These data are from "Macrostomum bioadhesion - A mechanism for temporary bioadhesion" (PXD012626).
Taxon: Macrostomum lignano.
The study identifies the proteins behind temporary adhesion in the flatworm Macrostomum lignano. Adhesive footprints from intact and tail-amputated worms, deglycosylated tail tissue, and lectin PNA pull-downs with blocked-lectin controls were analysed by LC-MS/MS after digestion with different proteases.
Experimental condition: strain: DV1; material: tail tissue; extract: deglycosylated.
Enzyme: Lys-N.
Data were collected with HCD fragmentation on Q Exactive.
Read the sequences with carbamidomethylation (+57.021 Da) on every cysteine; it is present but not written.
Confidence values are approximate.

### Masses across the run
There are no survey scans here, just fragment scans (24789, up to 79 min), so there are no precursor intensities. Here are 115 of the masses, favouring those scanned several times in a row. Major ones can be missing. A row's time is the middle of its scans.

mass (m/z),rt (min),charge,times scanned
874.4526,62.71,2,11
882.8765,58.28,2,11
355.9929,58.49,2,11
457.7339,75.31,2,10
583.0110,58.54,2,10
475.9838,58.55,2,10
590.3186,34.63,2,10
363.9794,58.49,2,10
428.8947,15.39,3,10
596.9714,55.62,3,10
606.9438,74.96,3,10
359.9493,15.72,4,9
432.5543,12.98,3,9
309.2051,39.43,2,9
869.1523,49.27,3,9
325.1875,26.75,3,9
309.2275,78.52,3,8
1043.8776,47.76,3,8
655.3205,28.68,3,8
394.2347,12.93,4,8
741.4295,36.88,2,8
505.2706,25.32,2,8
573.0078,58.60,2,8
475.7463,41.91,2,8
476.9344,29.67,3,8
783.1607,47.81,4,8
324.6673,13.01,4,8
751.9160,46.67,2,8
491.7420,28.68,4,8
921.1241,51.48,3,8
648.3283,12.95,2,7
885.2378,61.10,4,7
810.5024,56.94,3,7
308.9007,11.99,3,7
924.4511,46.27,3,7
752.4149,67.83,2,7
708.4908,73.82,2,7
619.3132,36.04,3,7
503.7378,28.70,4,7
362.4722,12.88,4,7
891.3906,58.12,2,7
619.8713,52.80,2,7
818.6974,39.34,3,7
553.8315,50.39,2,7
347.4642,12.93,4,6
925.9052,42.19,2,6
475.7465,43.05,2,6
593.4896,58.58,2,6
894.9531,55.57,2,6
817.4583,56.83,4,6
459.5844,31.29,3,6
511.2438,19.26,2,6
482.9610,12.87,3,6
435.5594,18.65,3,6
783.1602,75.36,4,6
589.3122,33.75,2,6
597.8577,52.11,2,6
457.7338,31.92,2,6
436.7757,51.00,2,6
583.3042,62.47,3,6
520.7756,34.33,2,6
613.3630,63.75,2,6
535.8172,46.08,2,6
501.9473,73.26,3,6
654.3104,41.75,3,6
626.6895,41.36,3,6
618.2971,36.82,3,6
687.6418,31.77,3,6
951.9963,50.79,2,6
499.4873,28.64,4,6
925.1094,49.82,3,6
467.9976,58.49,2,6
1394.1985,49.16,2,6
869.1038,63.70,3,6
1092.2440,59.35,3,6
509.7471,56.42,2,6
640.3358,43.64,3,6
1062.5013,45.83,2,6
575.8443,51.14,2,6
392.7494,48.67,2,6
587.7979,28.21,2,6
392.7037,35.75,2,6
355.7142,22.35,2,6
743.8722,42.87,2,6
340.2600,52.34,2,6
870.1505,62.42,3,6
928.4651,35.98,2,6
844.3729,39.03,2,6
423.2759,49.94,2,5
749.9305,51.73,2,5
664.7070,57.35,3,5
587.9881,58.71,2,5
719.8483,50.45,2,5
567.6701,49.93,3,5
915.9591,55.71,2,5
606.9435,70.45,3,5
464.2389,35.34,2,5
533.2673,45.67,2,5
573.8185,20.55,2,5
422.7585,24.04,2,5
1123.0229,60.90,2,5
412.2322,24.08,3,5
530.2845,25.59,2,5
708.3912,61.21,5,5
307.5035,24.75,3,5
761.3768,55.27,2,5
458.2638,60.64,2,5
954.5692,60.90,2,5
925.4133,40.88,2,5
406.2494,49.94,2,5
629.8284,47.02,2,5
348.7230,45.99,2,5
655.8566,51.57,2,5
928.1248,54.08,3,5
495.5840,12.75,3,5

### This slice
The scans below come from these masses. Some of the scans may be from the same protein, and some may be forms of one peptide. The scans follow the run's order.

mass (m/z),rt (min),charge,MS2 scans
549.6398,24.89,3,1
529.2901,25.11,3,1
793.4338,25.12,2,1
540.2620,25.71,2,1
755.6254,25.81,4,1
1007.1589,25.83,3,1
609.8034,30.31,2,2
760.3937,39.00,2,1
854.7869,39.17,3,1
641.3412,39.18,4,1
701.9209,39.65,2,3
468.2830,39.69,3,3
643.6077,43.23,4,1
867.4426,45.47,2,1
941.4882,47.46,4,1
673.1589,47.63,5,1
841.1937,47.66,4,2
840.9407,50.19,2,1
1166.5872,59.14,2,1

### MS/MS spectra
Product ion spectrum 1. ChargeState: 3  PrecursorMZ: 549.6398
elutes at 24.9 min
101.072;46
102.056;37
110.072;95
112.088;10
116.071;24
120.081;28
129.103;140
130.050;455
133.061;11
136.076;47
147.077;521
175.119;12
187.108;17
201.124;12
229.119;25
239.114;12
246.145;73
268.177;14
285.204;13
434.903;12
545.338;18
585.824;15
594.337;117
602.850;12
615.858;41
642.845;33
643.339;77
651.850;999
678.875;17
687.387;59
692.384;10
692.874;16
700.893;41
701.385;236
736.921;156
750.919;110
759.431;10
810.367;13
Labelled peaks:
y1 +Q	147.077
y2 +V	246.145
b2 +KR	285.204
b10 2+	594.337
b11 2+ +D	651.850
b12 2+ +V	701.385
b13 2+ +V	750.919
y1-NH3	130.050
y2-NH3	229.119
b2-NH3	268.177
b10-NH3 2+	585.824
b11-H2O 2+	642.845
b11-NH3 2+	643.339
b12-H2O 2+	692.384
b12-NH3 2+	692.874
immonium Q	101.072
immonium R-NH3	112.088
immonium Y	136.076
Peptide: KRIIGRNYADDVVQ (strong)
Protein: BiP (A0A1I8H5I1)

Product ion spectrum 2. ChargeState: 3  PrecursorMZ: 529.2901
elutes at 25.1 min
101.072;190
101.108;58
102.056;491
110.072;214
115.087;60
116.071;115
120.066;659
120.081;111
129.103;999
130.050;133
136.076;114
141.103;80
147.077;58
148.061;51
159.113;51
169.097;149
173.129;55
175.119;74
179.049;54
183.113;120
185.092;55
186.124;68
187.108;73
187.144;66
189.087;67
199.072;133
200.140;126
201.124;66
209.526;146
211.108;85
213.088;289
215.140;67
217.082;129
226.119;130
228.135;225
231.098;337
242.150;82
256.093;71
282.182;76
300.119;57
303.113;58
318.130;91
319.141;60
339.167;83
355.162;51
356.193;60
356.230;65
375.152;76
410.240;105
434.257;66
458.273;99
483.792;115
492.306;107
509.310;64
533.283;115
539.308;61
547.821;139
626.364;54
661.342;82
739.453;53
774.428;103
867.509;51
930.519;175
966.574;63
Labelled peaks:
y1 +T	120.066
b4	458.273
b6 +PA	626.364
b7 +I	739.453
b8 +Q	867.509
b8 2+	434.257
b9 +V	966.574
b9 2+	483.792
b10 2+ +Q	547.821
y1-H2O	102.056
y2-H2O	231.098
y3-H2O	318.130
y4-H2O	375.152
b2-NH3	226.119
b10-NH3 2+	539.308
a1	101.108
internal-PAI	282.182
internal-QVQ	356.193
internal-PAIQ	410.240
internal-PAIQV	509.310
immonium Q	101.072
Peptide: KNSKPAIQVQVGSET (very strong)
Protein: a variant or close relative of BiP (A0A1I8H5I1)

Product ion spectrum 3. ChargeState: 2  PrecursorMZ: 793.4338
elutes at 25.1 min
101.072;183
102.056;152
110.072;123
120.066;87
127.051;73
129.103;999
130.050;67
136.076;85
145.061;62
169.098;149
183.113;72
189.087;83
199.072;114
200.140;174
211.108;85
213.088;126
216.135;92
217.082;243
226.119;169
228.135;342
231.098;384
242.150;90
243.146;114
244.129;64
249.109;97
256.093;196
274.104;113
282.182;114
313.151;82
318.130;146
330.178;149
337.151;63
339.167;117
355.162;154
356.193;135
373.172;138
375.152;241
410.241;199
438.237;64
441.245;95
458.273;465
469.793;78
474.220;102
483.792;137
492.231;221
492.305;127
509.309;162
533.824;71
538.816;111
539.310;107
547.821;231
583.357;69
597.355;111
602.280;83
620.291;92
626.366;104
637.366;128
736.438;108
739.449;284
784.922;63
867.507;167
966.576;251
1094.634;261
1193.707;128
The same neutral mass as scan 2, at another charge and at about the same time. The peaks in common include scan 2's b4, b6, b7, b8, b9, b9 2+, b10 2+ and y1.
Labelled peaks:
y1 +T	120.066
y2 +E	249.109
y5 +VGS	492.231
y6 +Q	620.291
b2 +KN	243.146
b3 +S	330.178
b4 +K	458.273
b6 +PA	626.366
b7 +I	739.449
b8 +Q	867.507
b9 +V	966.576
b9 2+	483.792
b10 +Q	1094.634
b10 2+	547.821
b11 +V	1193.707
b11 2+	597.355
y1-H2O	102.056
y2-H2O	231.098
y3-H2O	318.130
y4-H2O	375.152
y5-H2O	474.220
y6-H2O	602.280
b2-NH3	226.119
b3-NH3	313.151
b4-NH3	441.245
b10-H2O 2+	538.816
b10-NH3 2+	539.310
precursor-NH3 2+	784.922
internal-GS-H2O	127.051
internal-GS	145.061
internal-PA	169.098
internal-SE-CO	189.087
internal-SE-H2O	199.072
internal-QV-CO	200.140
internal-SK	216.135
internal-SE	217.082
internal-QV	228.135
internal-IQ	242.150
internal-VGS	244.129
internal-GSE-H2O	256.093
internal-GSE	274.104
internal-PAI	282.182
internal-QVQ	356.193
internal-VGSE	373.172
internal-PAIQ	410.241
internal-PAIQV	509.309
internal-PAIQVQ	637.366
immonium Q	101.072
Peptide: KNSKPAIQVQVGSET (very strong)
Protein: a variant or close relative of BiP (A0A1I8H5I1)

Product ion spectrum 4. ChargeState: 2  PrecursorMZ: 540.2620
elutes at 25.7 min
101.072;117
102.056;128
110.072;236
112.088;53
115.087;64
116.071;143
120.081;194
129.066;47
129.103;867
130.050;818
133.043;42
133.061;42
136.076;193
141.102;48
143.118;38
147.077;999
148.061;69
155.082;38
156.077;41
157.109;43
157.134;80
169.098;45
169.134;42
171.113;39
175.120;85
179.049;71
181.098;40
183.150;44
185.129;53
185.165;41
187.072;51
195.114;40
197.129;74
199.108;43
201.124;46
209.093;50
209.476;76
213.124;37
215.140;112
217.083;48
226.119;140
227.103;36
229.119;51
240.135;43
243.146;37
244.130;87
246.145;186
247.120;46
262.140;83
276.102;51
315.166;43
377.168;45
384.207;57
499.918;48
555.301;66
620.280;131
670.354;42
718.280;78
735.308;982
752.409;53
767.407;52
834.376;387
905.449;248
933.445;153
Labelled peaks:
y1 +Q	147.077
y2 +V	246.145
b5	620.280
b6 +D	735.308
b7 +V	834.376
b8 +V	933.445
y1-H2O	129.066
y1-NH3	130.050
y2-NH3	229.119
b6-NH3	718.280
a8	905.449
internal-AD	187.072
immonium Q	101.072
immonium R-NH3	112.088
immonium Y	136.076
Peptide: RNYADDVVQ (very strong)
Protein: BiP (A0A1I8H5I1)

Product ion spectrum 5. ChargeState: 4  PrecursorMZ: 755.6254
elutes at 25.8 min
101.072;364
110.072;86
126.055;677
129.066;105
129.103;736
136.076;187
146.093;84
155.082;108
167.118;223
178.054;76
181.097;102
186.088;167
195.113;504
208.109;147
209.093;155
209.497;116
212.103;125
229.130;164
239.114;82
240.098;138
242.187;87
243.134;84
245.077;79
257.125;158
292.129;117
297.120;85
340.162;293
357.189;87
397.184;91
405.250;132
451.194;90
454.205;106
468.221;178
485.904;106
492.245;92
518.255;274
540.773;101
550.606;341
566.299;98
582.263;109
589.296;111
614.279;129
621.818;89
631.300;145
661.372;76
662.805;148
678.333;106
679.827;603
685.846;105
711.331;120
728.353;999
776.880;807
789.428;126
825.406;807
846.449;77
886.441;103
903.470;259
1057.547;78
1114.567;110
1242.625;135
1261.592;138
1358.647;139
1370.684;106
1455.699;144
Labelled peaks:
y6	678.333
y7 2+ +D	397.184
y12	1261.592
y12 2+	631.300
y13 +P	1358.647
y13 2+	679.827
y14 +P	1455.699
y14 2+	728.353
y14 3+	485.904
y15 2+ +P	776.880
y15 3+	518.255
y16 2+ +P	825.406
y16 3+	550.606
b2 +KL	242.187
b3 +Y	405.250
b5 +QQ	661.372
b6 +Q	789.428
b7 +G	846.449
b8 +G	903.470
b10 +PG	1057.547
b11 +G	1114.567
b12 +Q	1242.625
b12 2+	621.818
b13 +Q	1370.684
b13 2+	685.846
y2-H2O	243.134
b8-NH3	886.441
internal-GP	155.082
internal-PP-CO	167.118
internal-QG	186.088
internal-PP	195.113
internal-GGP	212.103
internal-QQ-CO	229.130
internal-DE	245.077
internal-QQ	257.125
internal-YQ	292.129
internal-QGGP	340.162
internal-PGGQQ	468.221
immonium Q	101.072
immonium Y	136.076
Peptide: KLYQQQGGPGGQQPPPPPGGEKDSSKDEL (very strong)
Protein: a variant or close relative of BiP (A0A1I8H5I1)

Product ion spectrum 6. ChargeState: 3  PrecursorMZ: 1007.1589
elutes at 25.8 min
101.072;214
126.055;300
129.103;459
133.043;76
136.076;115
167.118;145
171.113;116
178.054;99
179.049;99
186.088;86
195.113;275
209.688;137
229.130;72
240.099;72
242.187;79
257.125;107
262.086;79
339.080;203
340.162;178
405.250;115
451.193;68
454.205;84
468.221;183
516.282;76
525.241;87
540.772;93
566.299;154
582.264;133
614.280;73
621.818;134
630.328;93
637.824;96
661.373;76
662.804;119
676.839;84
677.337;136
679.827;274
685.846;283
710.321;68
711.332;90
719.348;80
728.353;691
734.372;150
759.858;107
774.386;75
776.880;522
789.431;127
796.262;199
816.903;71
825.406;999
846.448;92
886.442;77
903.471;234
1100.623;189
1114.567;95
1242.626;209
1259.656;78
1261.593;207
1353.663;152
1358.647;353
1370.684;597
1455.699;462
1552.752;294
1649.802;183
The same neutral mass as scan 5, at another charge and at about the same time. The peaks in common include scan 5's b13 2+, y12, y13, y13 2+, y14, y14 2+, y15 2+ and y16 2+.
Labelled peaks:
y12	1261.593
y13 +P	1358.647
y13 2+	679.827
y14 +P	1455.699
y14 2+	728.353
y15 +P	1552.752
y15 2+	776.880
y16 +P	1649.802
y16 2+	825.406
b2 +KL	242.187
b3 +Y	405.250
b5 +QQ	661.373
b6 +Q	789.431
b7 +G	846.448
b8 +G	903.471
b11 +PGG	1114.567
b12 +Q	1242.626
b12 2+	621.818
b13 +Q	1370.684
b13 2+	685.846
b14 2+ +P	734.372
y14-H2O 2+	719.348
b4-NH3	516.282
b8-NH3	886.442
b13-NH3	1353.663
b13-H2O 2+	676.839
b13-NH3 2+	677.337
b15-NH3 2+	774.386
internal-PP-CO	167.118
internal-QG	186.088
internal-PP	195.113
internal-QQ-CO	229.130
internal-QQ	257.125
internal-QGGP	340.162
internal-PGGQQ	468.221
internal-PPGGEK	566.299
immonium Q	101.072
immonium Y	136.076
Peptide: KLYQQQGGPGGQQPPPPPGGEKDSSKDEL (strong)
Protein: a variant or close relative of BiP (A0A1I8H5I1)

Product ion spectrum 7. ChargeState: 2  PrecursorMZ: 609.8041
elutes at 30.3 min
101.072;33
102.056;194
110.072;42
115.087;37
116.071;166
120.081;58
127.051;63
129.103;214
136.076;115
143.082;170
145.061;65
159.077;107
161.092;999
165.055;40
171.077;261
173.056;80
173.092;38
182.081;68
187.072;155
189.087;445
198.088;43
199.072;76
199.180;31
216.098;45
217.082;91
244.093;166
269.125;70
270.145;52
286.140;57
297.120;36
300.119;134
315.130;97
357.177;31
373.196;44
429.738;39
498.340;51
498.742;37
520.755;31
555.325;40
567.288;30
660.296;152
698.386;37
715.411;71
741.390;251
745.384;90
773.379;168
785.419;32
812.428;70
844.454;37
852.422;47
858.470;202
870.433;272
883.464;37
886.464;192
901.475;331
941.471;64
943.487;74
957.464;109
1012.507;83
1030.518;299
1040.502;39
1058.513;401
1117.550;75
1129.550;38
Labelled peaks:
y2 +AA	161.092
y7	715.411
y8 +E	844.454
y9 +G	901.475
y10 +E	1030.518
y11 +S	1117.550
b2 +TS	189.087
b6	660.296
b7 +L	773.379
b8 +I	886.464
b9 +G	943.487
b10 +D	1058.513
b11 +A	1129.550
y2-H2O	143.082
y4-H2O	315.130
y7-NH3	698.386
y9-H2O	883.464
y10-H2O	1012.507
b2-H2O	171.077
b3-H2O	300.119
b10-H2O	1040.502
b10-H2O 2+	520.755
a7	745.384
a8	858.470
internal-GD-CO	145.061
internal-EG-CO	159.077
internal-GD	173.056
internal-EG	187.072
internal-SE-H2O	199.072
internal-SE	217.082
internal-GDA	244.093
internal-IGD	286.140
internal-IGDA	357.177
immonium E	102.056
Peptide: TSEGERLIGDAA (very strong)
Protein: BiP (A0A1I8H5I1)

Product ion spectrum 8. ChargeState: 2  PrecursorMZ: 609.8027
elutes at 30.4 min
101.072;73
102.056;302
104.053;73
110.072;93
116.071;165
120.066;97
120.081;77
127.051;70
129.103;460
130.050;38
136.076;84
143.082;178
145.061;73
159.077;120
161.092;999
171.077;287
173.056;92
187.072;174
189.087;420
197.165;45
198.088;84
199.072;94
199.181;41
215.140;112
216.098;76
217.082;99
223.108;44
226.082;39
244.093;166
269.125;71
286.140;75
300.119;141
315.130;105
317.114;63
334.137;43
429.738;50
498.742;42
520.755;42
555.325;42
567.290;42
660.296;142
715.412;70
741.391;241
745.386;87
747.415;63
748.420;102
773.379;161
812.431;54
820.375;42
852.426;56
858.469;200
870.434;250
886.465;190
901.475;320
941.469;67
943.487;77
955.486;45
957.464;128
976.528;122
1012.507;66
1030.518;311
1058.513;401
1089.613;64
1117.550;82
Same precursor as scan 7 and at about the same time. The peaks in common include scan 7's b8, b9, b10, y2, y7, y9, y10 and y11.
Labelled peaks:
y2 +AA	161.092
y7	715.412
y9 +GE	901.475
y10 +E	1030.518
y11 +S	1117.550
b2 +TS	189.087
b6	660.296
b7 +L	773.379
b8 +I	886.465
b9 +G	943.487
b10 +D	1058.513
y2-H2O	143.082
y4-H2O	315.130
y10-H2O	1012.507
b2-H2O	171.077
b3-H2O	300.119
b10-H2O 2+	520.755
a7	745.386
a8	858.469
internal-GD-CO	145.061
internal-EG-CO	159.077
internal-GD	173.056
internal-EG	187.072
internal-SE-H2O	199.072
internal-SE	217.082
internal-GDA	244.093
internal-IGD	286.140
immonium E	102.056
Peptide: TSEGERLIGDAA (very strong)
Protein: BiP (A0A1I8H5I1)

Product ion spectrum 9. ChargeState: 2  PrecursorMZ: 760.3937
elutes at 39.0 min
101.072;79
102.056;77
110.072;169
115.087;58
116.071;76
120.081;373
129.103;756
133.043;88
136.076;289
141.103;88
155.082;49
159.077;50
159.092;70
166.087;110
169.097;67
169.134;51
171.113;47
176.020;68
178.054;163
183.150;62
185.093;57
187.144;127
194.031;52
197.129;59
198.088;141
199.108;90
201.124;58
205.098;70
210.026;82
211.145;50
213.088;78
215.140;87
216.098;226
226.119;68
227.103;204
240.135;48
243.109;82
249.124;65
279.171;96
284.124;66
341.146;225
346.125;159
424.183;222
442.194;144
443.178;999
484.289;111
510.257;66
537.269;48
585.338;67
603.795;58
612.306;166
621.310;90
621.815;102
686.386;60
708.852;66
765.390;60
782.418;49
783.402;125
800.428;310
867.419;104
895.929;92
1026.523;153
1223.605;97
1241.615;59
Labelled peaks:
y1 +F	166.087
y2 +I	279.171
b4	484.289
b5 +T	585.338
b6 +T	686.386
b7 +N	800.428
b9 +PE	1026.523
b11 +NT	1241.615
b11 2+	621.310
b2-NH3	226.119
b7-H2O	782.418
b7-NH3	783.402
b11-H2O	1223.605
b11-H2O 2+	612.306
internal-NPE	341.146
internal-TNPE	442.194
immonium Q	101.072
immonium E	102.056
immonium F	120.081
b11 2+ M+1	621.815
Peptide: KNQLTTNPENTIF (very strong)
Protein: BiP (A0A1I8H5I1)

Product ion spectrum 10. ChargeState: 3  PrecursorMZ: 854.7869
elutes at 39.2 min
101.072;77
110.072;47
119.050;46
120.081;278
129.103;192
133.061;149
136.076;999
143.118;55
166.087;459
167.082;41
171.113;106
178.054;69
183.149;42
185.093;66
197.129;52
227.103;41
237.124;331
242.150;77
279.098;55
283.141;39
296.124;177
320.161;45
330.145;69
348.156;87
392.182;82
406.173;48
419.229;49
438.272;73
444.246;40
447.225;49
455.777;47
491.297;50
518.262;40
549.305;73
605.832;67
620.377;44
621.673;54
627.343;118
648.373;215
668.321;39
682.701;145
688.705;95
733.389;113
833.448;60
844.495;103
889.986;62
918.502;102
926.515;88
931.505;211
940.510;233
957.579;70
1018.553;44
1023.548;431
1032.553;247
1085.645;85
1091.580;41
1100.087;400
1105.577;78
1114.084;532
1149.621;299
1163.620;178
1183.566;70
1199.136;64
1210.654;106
Labelled peaks:
y1 +F	166.087
y2 +A	237.124
b8 2+	455.777
b9 2+ +A	491.297
b11 +ND	1210.654
b11 2+	605.832
b15 2+	833.448
b16 2+ +I	889.986
b17 2+ +T	940.510
b19 2+ +PS	1032.553
b20 2+ +Y	1114.084
b21 2+ +V	1163.620
b22 2+ +A	1199.136
b3-NH3	283.141
b17-H2O 2+	931.505
b19-H2O 2+	1023.548
b20-NH3 2+	1105.577
internal-VA-CO	143.118
internal-PS-H2O	167.082
internal-VA	171.113
internal-PS	185.093
internal-PSY-H2O	330.145
internal-PSY	348.156
internal-PSYV	447.225
internal-PSYVA	518.262
immonium Q	101.072
immonium F	120.081
immonium Y	136.076
Peptide: KNGRVEIIANDQGNRITPSYVAF (strong)
Protein: BiP (A0A1I8H5I1)

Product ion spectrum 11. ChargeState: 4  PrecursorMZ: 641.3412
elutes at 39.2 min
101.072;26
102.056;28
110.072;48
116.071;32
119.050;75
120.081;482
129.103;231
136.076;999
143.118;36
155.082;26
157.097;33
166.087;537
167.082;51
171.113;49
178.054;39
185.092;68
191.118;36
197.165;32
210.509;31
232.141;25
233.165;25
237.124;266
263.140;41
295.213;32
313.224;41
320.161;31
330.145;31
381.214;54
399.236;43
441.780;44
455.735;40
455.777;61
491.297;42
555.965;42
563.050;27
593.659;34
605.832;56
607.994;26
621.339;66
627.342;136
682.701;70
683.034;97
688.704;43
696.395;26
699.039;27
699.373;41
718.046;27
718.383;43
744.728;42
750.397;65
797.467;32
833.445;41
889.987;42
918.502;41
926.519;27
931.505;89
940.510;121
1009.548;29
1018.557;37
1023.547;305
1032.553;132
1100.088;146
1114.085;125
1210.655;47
The same neutral mass as scan 10, in a different charge state and at about the same time. Recurring here: scan 10's b11 2+, b15 2+, b16 2+, b17 2+, b19 2+, b20 2+, y1 and y2.
Labelled peaks:
y1 +F	166.087
y2 +A	237.124
b7	797.467
b7 2+	399.236
b8 2+ +I	455.777
b9 2+ +A	491.297
b11 +ND	1210.655
b11 2+	605.832
b15 2+	833.445
b15 3+	555.965
b16 2+ +I	889.987
b16 3+	593.659
b17 2+ +T	940.510
b17 3+	627.342
b19 2+ +PS	1032.553
b19 3+	688.704
b20 2+ +Y	1114.085
b17-H2O 2+	931.505
b19-H2O 2+	1023.547
internal-VA-CO	143.118
internal-PS-CO	157.097
internal-PS-H2O	167.082
internal-VA	171.113
internal-PS	185.092
internal-YV	263.140
immonium Q	101.072
immonium E	102.056
immonium F	120.081
immonium Y	136.076
Peptide: KNGRVEIIANDQGNRITPSYVAF (very strong)
Protein: BiP (A0A1I8H5I1)

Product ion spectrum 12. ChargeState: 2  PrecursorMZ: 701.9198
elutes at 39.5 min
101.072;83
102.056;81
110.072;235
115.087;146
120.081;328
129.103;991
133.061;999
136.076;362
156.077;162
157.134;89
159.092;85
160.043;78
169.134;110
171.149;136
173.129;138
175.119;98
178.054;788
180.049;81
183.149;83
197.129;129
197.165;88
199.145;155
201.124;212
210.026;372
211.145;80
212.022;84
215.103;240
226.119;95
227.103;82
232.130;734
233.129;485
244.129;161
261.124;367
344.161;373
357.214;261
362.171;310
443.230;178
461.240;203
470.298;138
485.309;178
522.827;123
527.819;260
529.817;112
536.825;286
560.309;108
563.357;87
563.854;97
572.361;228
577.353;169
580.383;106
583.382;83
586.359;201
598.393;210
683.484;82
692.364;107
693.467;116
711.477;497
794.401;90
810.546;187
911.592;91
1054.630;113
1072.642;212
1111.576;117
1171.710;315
Labelled peaks:
y1 +N	133.061
y2 +V	232.130
y6	692.364
b2 +KD	244.129
b3 +I	357.214
b4 +K	485.309
b5 +L	598.393
b6 +L	711.477
b9 +PYT	1072.642
b9 2+	536.825
b10 +V	1171.710
b10 2+	586.359
y2-NH3	215.103
b2-H2O	226.119
b2-NH3	227.103
b5-H2O	580.383
b6-H2O	693.467
b9-H2O	1054.630
b9-H2O 2+	527.819
b10-H2O 2+	577.353
a6	683.484
internal-VV-CO	171.149
internal-TV-CO	173.129
internal-LP-CO	183.149
internal-VV	199.145
internal-TV	201.124
internal-LP	211.145
internal-PY-CO	233.129
internal-PY	261.124
internal-PYT-H2O	344.161
internal-PYT	362.171
internal-PYTV	461.240
internal-DIKL	470.298
internal-PYTVV	560.309
immonium Y	136.076
Peptide: KDIKLLPYTVVN (very strong)
Protein: BiP (A0A1I8H5I1)

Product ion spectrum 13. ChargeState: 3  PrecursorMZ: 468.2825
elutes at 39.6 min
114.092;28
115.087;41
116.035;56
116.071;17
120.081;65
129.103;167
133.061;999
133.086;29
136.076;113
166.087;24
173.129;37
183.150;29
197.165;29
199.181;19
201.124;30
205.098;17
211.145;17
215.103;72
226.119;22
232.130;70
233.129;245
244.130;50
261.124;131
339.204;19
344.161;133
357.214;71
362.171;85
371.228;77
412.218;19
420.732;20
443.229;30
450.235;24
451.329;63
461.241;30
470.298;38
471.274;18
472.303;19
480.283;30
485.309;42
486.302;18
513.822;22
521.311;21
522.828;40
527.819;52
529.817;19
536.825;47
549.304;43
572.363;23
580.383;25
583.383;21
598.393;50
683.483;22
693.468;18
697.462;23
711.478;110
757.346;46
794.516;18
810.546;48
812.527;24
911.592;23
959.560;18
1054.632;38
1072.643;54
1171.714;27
Same neutral mass as scan 12, in a different charge state and at about the same time. The peaks in common include scan 12's b4, b5, b6, b9, b9 2+, b10, y1 and y2.
Labelled peaks:
y1 +N	133.061
y2 +V	232.130
b2 +KD	244.130
b3 +I	357.214
b4 +K	485.309
b5 +L	598.393
b6 +L	711.478
b8 2+ +PY	486.302
b9 +T	1072.643
b9 2+	536.825
b10 +V	1171.714
y1-NH3	116.035
y2-NH3	215.103
b2-H2O	226.119
b3-H2O	339.204
b5-H2O	580.383
b6-H2O	693.468
b9-H2O	1054.632
b9-H2O 2+	527.819
a6	683.483
internal-TV-CO	173.129
internal-LP-CO	183.150
internal-TV	201.124
internal-LP	211.145
internal-PY-CO	233.129
internal-PY	261.124
internal-PYT-H2O	344.161
internal-PYT	362.171
internal-PYTV	461.241
internal-DIKL	470.298
immonium Y	136.076
Peptide: KDIKLLPYTVVN (very strong)
Protein: BiP (A0A1I8H5I1)

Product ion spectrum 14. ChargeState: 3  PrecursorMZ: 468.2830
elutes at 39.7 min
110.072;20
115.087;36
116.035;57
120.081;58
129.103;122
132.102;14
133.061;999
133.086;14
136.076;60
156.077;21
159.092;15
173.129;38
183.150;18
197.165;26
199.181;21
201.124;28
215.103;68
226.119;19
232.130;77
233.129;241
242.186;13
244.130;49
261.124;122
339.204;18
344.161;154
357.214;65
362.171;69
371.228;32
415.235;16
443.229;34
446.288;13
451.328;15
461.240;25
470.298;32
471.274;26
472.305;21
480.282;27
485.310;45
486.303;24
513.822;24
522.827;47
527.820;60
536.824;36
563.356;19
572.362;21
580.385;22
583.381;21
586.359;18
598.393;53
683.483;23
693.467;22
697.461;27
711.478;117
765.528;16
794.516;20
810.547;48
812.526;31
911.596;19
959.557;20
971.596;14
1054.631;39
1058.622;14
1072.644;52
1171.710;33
Same precursor as scan 13 and at about the same time. Shared peaks include that scan's b5, b6, b8 2+, b9, b9 2+, b10, y1 and y2.
Labelled peaks:
y1 +N	133.061
y2 +V	232.130
b2 +KD	244.130
b3 +I	357.214
b4 +K	485.310
b5 +L	598.393
b6 +L	711.478
b8 +PY	971.596
b8 2+	486.303
b9 +T	1072.644
b9 2+	536.824
b10 +V	1171.710
b10 2+	586.359
y1-NH3	116.035
y2-NH3	215.103
b2-H2O	226.119
b3-H2O	339.204
b5-H2O	580.385
b6-H2O	693.467
b9-H2O	1054.631
b9-H2O 2+	527.820
a6	683.483
internal-TV-CO	173.129
internal-TV	201.124
internal-PY-CO	233.129
internal-IK	242.186
internal-PY	261.124
internal-PYT-H2O	344.161
internal-PYT	362.171
internal-PYTV	461.240
internal-DIKL	470.298
immonium Y	136.076
Peptide: KDIKLLPYTVVN (very strong)
Protein: BiP (A0A1I8H5I1)

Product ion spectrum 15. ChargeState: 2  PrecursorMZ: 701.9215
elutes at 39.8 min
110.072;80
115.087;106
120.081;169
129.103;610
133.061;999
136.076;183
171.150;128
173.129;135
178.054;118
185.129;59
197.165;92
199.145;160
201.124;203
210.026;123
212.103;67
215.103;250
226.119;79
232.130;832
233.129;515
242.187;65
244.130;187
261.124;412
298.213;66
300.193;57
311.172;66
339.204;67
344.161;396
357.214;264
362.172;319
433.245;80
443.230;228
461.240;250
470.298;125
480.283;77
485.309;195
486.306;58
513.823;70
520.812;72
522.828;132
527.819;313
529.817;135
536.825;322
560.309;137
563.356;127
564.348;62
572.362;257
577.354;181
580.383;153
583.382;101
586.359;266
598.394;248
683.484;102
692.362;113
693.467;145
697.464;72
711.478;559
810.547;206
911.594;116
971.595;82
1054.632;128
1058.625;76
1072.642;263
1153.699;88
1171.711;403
The same neutral mass as scan 14, at another charge and at about the same time. Recurring here: scan 14's b8, b8 2+, b9, b9 2+, b10, b10 2+, y1 and y2.
Labelled peaks:
y1 +N	133.061
y2 +V	232.130
y6	692.362
b2 +KD	244.130
b3 +I	357.214
b4 +K	485.309
b5 +L	598.394
b6 +L	711.478
b8 +PY	971.595
b8 2+	486.306
b9 +T	1072.642
b9 2+	536.825
b10 +V	1171.711
b10 2+	586.359
y2-NH3	215.103
b2-H2O	226.119
b3-H2O	339.204
b5-H2O	580.383
b6-H2O	693.467
b9-H2O	1054.632
b9-H2O 2+	527.819
b10-H2O	1153.699
b10-H2O 2+	577.354
a6	683.484
internal-VV-CO	171.150
internal-TV-CO	173.129
internal-VV	199.145
internal-TV	201.124
internal-PY-CO	233.129
internal-IK	242.187
internal-PY	261.124
internal-TVV	300.193
internal-PYT-H2O	344.161
internal-PYT	362.172
internal-PYTV	461.240
internal-DIKL	470.298
internal-PYTVV	560.309
immonium Y	136.076
Peptide: KDIKLLPYTVVN (very strong)
Protein: BiP (A0A1I8H5I1)

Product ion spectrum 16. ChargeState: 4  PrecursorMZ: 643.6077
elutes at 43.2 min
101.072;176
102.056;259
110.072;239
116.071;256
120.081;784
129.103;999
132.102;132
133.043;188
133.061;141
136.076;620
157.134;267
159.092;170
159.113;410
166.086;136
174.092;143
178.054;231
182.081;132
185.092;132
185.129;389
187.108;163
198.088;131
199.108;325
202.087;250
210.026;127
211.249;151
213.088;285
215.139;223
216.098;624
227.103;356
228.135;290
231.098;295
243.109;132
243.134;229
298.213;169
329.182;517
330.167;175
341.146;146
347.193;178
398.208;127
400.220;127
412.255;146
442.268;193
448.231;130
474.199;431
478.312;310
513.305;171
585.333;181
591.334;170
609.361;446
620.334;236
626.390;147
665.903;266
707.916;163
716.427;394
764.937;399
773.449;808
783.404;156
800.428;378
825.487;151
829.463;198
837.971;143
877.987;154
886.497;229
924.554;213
Labelled peaks:
y1 +N	133.061
y8 2+	478.312
y10 2+ +FD	609.361
y11 2+ +I	665.903
y12 2+ +T	716.427
y13 2+ +N	773.449
y14 2+ +E	837.971
y15 2+ +P	886.497
y15 3+	591.334
b5	585.333
b7 +TN	800.428
y12-NH3 2+	707.916
y13-NH3 2+	764.937
y14-NH3 2+	829.463
y15-NH3 2+	877.987
b7-NH3	783.404
internal-NTI	329.182
internal-NPE	341.146
immonium Q	101.072
immonium E	102.056
immonium F	120.081
Peptide: KNQLTTNPENTIFDVKRIIGRN (strong)
Protein: BiP (A0A1I8H5I1)

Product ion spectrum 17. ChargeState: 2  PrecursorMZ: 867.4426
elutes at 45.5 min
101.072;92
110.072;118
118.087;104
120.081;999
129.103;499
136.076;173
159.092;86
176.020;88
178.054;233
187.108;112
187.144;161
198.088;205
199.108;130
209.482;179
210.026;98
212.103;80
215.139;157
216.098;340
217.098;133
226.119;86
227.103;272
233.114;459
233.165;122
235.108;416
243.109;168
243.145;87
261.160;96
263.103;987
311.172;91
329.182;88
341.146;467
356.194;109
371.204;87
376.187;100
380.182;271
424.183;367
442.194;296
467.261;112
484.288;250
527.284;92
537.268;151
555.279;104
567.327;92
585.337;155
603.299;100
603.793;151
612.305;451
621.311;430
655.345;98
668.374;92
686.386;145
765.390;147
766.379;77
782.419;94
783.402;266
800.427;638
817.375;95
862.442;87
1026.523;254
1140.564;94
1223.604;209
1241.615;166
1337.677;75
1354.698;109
Against scan 9, this peptide measures about 214.10 Da heavier. Recurring here: scan 9's b4, b5, b6, b7, b9, b11 and b11 2+. Moved by the same mass: scan 9's y1 to 380.182 (y3 here).
Labelled peaks:
y1 +V	118.087
y2 +D	233.114
y3 +F	380.182
b2 +KN	243.145
b3 +Q	371.204
b4 +L	484.288
b5 +T	585.337
b6 +T	686.386
b7 +N	800.427
b9 +PE	1026.523
b10 +N	1140.564
b11 +T	1241.615
b11 2+	621.311
b12 +I	1354.698
b2-NH3	226.119
b4-NH3	467.261
b5-H2O	567.327
b6-H2O	668.374
b7-H2O	782.419
b7-NH3	783.402
b11-H2O	1223.604
b11-H2O 2+	612.305
b12-NH3	1337.677
internal-LT-CO	187.144
internal-TN-H2O	198.088
internal-PE-CO	199.108
internal-NP	212.103
internal-LT	215.139
internal-TN	216.098
internal-PE	227.103
internal-IF-CO	233.165
internal-FD-CO	235.108
internal-NQ	243.109
internal-IF	261.160
internal-FD	263.103
internal-NTI-H2O	311.172
internal-NTI	329.182
internal-NPE	341.146
internal-NQL	356.194
internal-IFD	376.187
internal-TNPE	442.194
internal-PENTI	555.279
immonium Q	101.072
immonium F	120.081
Peptide: KNQLTTNPENTIFDV (very strong)
Protein: BiP (A0A1I8H5I1)

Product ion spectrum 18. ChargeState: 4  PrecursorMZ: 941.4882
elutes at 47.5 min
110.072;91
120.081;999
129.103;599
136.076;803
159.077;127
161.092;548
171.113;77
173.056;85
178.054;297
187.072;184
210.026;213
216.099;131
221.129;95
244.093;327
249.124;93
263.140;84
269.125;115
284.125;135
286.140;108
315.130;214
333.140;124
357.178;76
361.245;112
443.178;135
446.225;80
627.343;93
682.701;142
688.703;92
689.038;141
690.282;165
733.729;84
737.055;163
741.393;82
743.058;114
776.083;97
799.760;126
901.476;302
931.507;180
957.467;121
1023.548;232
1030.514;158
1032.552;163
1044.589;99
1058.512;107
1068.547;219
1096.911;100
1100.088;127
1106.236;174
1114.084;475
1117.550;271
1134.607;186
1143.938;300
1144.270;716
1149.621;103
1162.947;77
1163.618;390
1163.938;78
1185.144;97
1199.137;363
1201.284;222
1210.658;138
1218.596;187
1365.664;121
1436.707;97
Labelled peaks:
y2 +AA	161.092
y4 +GD	333.140
y5 +I	446.225
y9	901.476
y10 +E	1030.514
y11 +S	1117.550
y12 +T	1218.596
y13 +F	1365.664
y14 +A	1436.707
b11	1210.658
b17 3+	627.343
b19 2+ +PS	1032.552
b19 3+	688.703
b20 2+ +Y	1114.084
b20 3+	743.058
b21 2+ +V	1163.618
b21 3+	776.083
b22 2+ +A	1199.137
b22 3+	799.760
b29 3+	1068.547
b30 3+ +L	1106.236
b31 3+ +I	1143.938
b32 3+ +G	1162.947
b33 3+ +D	1201.284
y4-H2O	315.130
b17-H2O 2+	931.507
b19-H2O 2+	1023.548
internal-EG-CO	159.077
internal-VA	171.113
internal-GD	173.056
internal-EG	187.072
internal-DQ-CO	216.099
internal-FT-CO	221.129
internal-DQ	244.093
internal-FT	249.124
internal-YV	263.140
internal-TPS	286.140
internal-IGDA	357.178
immonium F	120.081
immonium Y	136.076
b19 3+ M+1	689.038
b31 3+ M+1	1144.270
Peptide: KNGRVEIIANDQGNRITPSYVAFTSEGERLIGDAA via the M+1 peak (strong)
Protein: BiP (A0A1I8H5I1)

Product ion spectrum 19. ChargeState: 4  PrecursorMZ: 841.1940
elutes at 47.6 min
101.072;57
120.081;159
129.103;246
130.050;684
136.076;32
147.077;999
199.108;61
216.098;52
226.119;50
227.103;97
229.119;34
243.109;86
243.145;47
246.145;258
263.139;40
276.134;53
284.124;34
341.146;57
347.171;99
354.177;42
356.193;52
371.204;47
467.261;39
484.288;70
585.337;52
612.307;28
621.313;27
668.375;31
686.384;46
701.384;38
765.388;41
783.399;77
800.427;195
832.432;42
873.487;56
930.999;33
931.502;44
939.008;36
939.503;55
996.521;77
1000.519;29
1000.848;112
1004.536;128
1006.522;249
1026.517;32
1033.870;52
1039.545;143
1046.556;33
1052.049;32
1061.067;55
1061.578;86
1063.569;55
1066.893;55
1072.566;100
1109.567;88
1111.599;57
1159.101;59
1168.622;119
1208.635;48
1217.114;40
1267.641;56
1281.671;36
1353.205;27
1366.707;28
Against scan 16, this peptide measures about 790.35 Da heavier. Shared peaks include that scan's b5 and b7. Shifted by that mass, divided by the ion's charge: that scan's y8 2+ to 873.487 (y15 2+ here), y10 2+ to 1004.536 (y17 2+ here), y12 2+ to 1111.599 (y19 2+ here), y13 2+ to 1168.622 (y20 2+ here), y15 2+ to 1281.671 (y22 2+ here).
Labelled peaks:
y1 +Q	147.077
y2 +V	246.145
y15 2+	873.487
y16 2+ +D	930.999
y17 2+ +F	1004.536
y19 2+ +TI	1111.599
y20 2+ +N	1168.622
y22 2+ +PE	1281.671
b2 +KN	243.145
b3 +Q	371.204
b4 +L	484.288
b5 +T	585.337
b6 +T	686.384
b7 +N	800.427
b9 +PE	1026.517
b11 2+ +NT	621.313
b26 3+	1006.522
b27 3+ +V	1039.545
b28 3+ +V	1072.566
y1-NH3	130.050
y2-NH3	229.119
b2-NH3	226.119
b3-NH3	354.177
b4-NH3	467.261
b6-H2O	668.375
b7-NH3	783.399
b11-H2O 2+	612.307
internal-PE-CO	199.108
internal-TN	216.098
internal-PE	227.103
internal-NQ	243.109
internal-NPE	341.146
internal-NQL	356.193
immonium Q	101.072
immonium F	120.081
immonium Y	136.076
y16 2+ M+1	931.502
Peptide: KNQLTTNPENTIFDVKRIIGRNYADDVVQ (very strong)
Protein: BiP (A0A1I8H5I1)

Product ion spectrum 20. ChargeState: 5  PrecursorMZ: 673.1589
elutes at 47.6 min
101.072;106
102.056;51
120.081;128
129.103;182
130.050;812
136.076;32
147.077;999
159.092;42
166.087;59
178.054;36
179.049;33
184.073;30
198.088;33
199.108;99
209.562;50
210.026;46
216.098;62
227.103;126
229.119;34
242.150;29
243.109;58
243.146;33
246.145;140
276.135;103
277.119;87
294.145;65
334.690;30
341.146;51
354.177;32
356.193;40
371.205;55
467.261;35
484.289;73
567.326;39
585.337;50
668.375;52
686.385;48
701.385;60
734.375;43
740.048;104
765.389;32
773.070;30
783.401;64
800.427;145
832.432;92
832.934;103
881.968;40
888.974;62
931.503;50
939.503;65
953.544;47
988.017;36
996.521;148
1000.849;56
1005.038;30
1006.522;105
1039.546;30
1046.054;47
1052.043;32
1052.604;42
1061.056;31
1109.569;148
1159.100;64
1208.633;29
The same neutral mass as scan 19, in a different charge state and at about the same time. Shared peaks include that scan's b4, b5, b6, b7, b26 3+, b27 3+, y1 and y2.
Labelled peaks:
y1 +Q	147.077
y2 +V	246.145
b2 +KN	243.146
b3 +Q	371.205
b4 +L	484.289
b5 +T	585.337
b6 +T	686.385
b7 +N	800.427
b26 3+	1006.522
b27 3+ +V	1039.546
y1-NH3	130.050
y2-NH3	229.119
b3-NH3	354.177
b4-NH3	467.261
b5-H2O	567.326
b6-H2O	668.375
b6-H2O 2+	334.690
b7-NH3	783.401
internal-TN-H2O	198.088
internal-PE-CO	199.108
internal-TN	216.098
internal-PE	227.103
internal-QL	242.150
internal-NQ	243.109
internal-NPE	341.146
internal-NQL	356.193
immonium Q	101.072
immonium E	102.056
immonium F	120.081
immonium Y	136.076
Peptide: KNQLTTNPENTIFDVKRIIGRNYADDVVQ (strong)
Protein: BiP (A0A1I8H5I1)

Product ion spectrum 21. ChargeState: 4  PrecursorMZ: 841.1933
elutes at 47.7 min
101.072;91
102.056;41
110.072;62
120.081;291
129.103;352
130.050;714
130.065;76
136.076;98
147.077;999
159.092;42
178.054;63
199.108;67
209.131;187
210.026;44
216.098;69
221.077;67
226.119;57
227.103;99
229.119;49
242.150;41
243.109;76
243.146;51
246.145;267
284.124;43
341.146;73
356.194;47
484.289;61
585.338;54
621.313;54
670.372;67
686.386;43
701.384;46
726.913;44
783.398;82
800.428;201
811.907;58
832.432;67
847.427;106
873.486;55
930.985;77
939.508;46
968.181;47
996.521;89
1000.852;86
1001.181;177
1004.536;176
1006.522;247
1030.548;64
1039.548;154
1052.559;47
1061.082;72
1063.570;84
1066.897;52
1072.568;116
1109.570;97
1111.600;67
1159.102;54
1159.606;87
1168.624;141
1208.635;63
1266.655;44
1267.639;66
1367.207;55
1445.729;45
The same precursor as scan 19 and at about the same time. The peaks in common include scan 19's b27 3+, b28 3+, y1, y2, y15 2+, y17 2+, y19 2+ and y20 2+.
Labelled peaks:
y1 +Q	147.077
y2 +V	246.145
y15 2+	873.486
y17 2+ +FD	1004.536
y18 2+ +I	1061.082
y19 2+ +T	1111.600
y20 2+ +N	1168.624
b2 +KN	243.146
b4 +QL	484.289
b5 +T	585.338
b6 +T	686.386
b7 +N	800.428
b11 2+	621.313
b25 3+	968.181
b26 3+ +D	1006.522
b27 3+ +V	1039.548
b28 3+ +V	1072.568
y1-NH3	130.050
y2-NH3	229.119
y18-NH3 2+	1052.559
b2-NH3	226.119
b7-NH3	783.398
internal-PE-CO	199.108
internal-TN	216.098
internal-PE	227.103
internal-QL	242.150
internal-NQ	243.109
internal-NPE	341.146
internal-NQL	356.194
immonium Q	101.072
immonium E	102.056
immonium F	120.081
immonium Y	136.076
Peptide: KNQLTTNPENTIFDVKRIIGRNYADDVVQ (very strong)
Protein: BiP (A0A1I8H5I1)

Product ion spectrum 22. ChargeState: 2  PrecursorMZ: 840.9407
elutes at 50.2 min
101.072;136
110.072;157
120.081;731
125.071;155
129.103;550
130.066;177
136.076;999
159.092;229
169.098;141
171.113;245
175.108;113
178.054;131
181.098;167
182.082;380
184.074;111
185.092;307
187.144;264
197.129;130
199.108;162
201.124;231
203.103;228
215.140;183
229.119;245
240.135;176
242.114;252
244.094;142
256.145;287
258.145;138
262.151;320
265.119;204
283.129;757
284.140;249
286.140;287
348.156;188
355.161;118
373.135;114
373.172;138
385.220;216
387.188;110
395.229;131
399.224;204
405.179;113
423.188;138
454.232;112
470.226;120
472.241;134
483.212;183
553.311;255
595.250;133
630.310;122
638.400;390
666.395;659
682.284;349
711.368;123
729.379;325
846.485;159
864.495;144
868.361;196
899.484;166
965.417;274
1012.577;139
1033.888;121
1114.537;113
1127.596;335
Labelled peaks:
y1 +Y	182.082
y2 +T	283.129
b2 +KE	258.145
b3 +D	373.172
b4 +V	472.241
b6 +GT	630.310
b7 +V	729.379
b9 +IG	899.484
b10 +I	1012.577
b11 +D	1127.596
y2-H2O	265.119
y4-H2O	423.188
b2-H2O	240.135
b3-H2O	355.161
b4-H2O	454.232
b7-H2O	711.368
internal-GID	286.140
internal-DLGT	387.188
internal-IGID	399.224
immonium Y	136.076
Peptide: KEDVGTVIGIDLGTTY (very strong)
Protein: BiP (A0A1I8H5I1)

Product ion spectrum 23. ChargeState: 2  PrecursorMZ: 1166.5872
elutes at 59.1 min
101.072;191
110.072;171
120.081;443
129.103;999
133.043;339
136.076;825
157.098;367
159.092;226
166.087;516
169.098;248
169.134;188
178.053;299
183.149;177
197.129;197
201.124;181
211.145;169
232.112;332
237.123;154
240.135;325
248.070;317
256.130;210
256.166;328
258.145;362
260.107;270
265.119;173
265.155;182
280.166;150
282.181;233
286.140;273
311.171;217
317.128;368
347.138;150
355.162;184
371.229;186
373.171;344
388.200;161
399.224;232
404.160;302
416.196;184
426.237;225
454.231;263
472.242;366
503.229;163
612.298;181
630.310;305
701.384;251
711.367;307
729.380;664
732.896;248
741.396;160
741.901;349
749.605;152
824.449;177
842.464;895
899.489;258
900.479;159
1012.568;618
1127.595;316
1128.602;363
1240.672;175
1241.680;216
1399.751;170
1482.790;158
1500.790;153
Labelled peaks:
y1 +F	166.087
y2 +V	265.155
b2 +KE	258.145
b3 +D	373.171
b4 +V	472.242
b6 +GT	630.310
b7 +V	729.380
b8 +I	842.464
b9 +G	899.489
b10 +I	1012.568
b11 +D	1127.595
b12 +L	1240.672
b2-H2O	240.135
b3-H2O	355.162
b4-H2O	454.231
b6-H2O	612.298
b7-H2O	711.367
b8-H2O	824.449
b15-H2O 2+	741.396
a7	701.384
internal-VG-CO	129.103
internal-VG	157.098
internal-TV	201.124
internal-CV-CO	232.112
internal-TY-CO	237.123
internal-SC	248.070
internal-VGV	256.166
internal-CV	260.107
internal-TY	265.119
internal-GID	286.140
internal-CVG	317.128
internal-SCV	347.138
internal-GTVI	371.229
internal-IGID	399.224
internal-SCVG	404.160
internal-CVGV	416.196
immonium F	120.081
immonium C(cam)	133.043
immonium Y	136.076
b15-H2O 2+ M+1	741.901
b11 M+1	1128.602
b12 M+1	1241.680
Peptide: KEDVGTVIGIDLGTTYSCVGVF via the M+2 peak (very strong)
Protein: BiP (A0A1I8H5I1)

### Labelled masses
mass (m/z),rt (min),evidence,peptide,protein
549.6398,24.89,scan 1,KRIIGRNYADDVVQ,BiP (A0A1I8H5I1)
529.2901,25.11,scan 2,KNSKPAIQVQVGSET,a variant or close relative of BiP (A0A1I8H5I1)
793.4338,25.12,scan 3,KNSKPAIQVQVGSET,a variant or close relative of BiP (A0A1I8H5I1)
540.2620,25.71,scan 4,RNYADDVVQ,BiP (A0A1I8H5I1)
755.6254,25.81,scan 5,KLYQQQGGPGGQQPPPPPGGEKDSSKDEL,a variant or close relative of BiP (A0A1I8H5I1)
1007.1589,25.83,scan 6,KLYQQQGGPGGQQPPPPPGGEKDSSKDEL,a variant or close relative of BiP (A0A1I8H5I1)
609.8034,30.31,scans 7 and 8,TSEGERLIGDAA,BiP (A0A1I8H5I1)
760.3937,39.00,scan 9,KNQLTTNPENTIF,BiP (A0A1I8H5I1)
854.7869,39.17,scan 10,KNGRVEIIANDQGNRITPSYVAF,BiP (A0A1I8H5I1)
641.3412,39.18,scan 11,KNGRVEIIANDQGNRITPSYVAF,BiP (A0A1I8H5I1)
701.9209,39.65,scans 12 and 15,KDIKLLPYTVVN,BiP (A0A1I8H5I1)
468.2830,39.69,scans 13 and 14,KDIKLLPYTVVN,BiP (A0A1I8H5I1)
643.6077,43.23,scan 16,KNQLTTNPENTIFDVKRIIGRN,BiP (A0A1I8H5I1)
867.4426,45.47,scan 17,KNQLTTNPENTIFDV,BiP (A0A1I8H5I1)
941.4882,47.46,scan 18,KNGRVEIIANDQGNRITPSYVAFTSEGERLIGDAA via the M+1 peak,BiP (A0A1I8H5I1)
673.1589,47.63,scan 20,KNQLTTNPENTIFDVKRIIGRNYADDVVQ,BiP (A0A1I8H5I1)
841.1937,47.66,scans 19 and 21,KNQLTTNPENTIFDVKRIIGRNYADDVVQ,BiP (A0A1I8H5I1)
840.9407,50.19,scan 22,KEDVGTVIGIDLGTTY,BiP (A0A1I8H5I1)
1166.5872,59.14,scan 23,KEDVGTVIGIDLGTTYSCVGVF via the M+2 peak,BiP (A0A1I8H5I1)

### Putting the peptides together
- Scans 1, 2, 3, 4, 5, 6, 7, 8, 9, 10, 11, 12, 13, 14, 15, 16, 17, 18, 19, 20, 21, 22 and 23: 14 peptides of BiP (A0A1I8H5I1) or of its close relatives.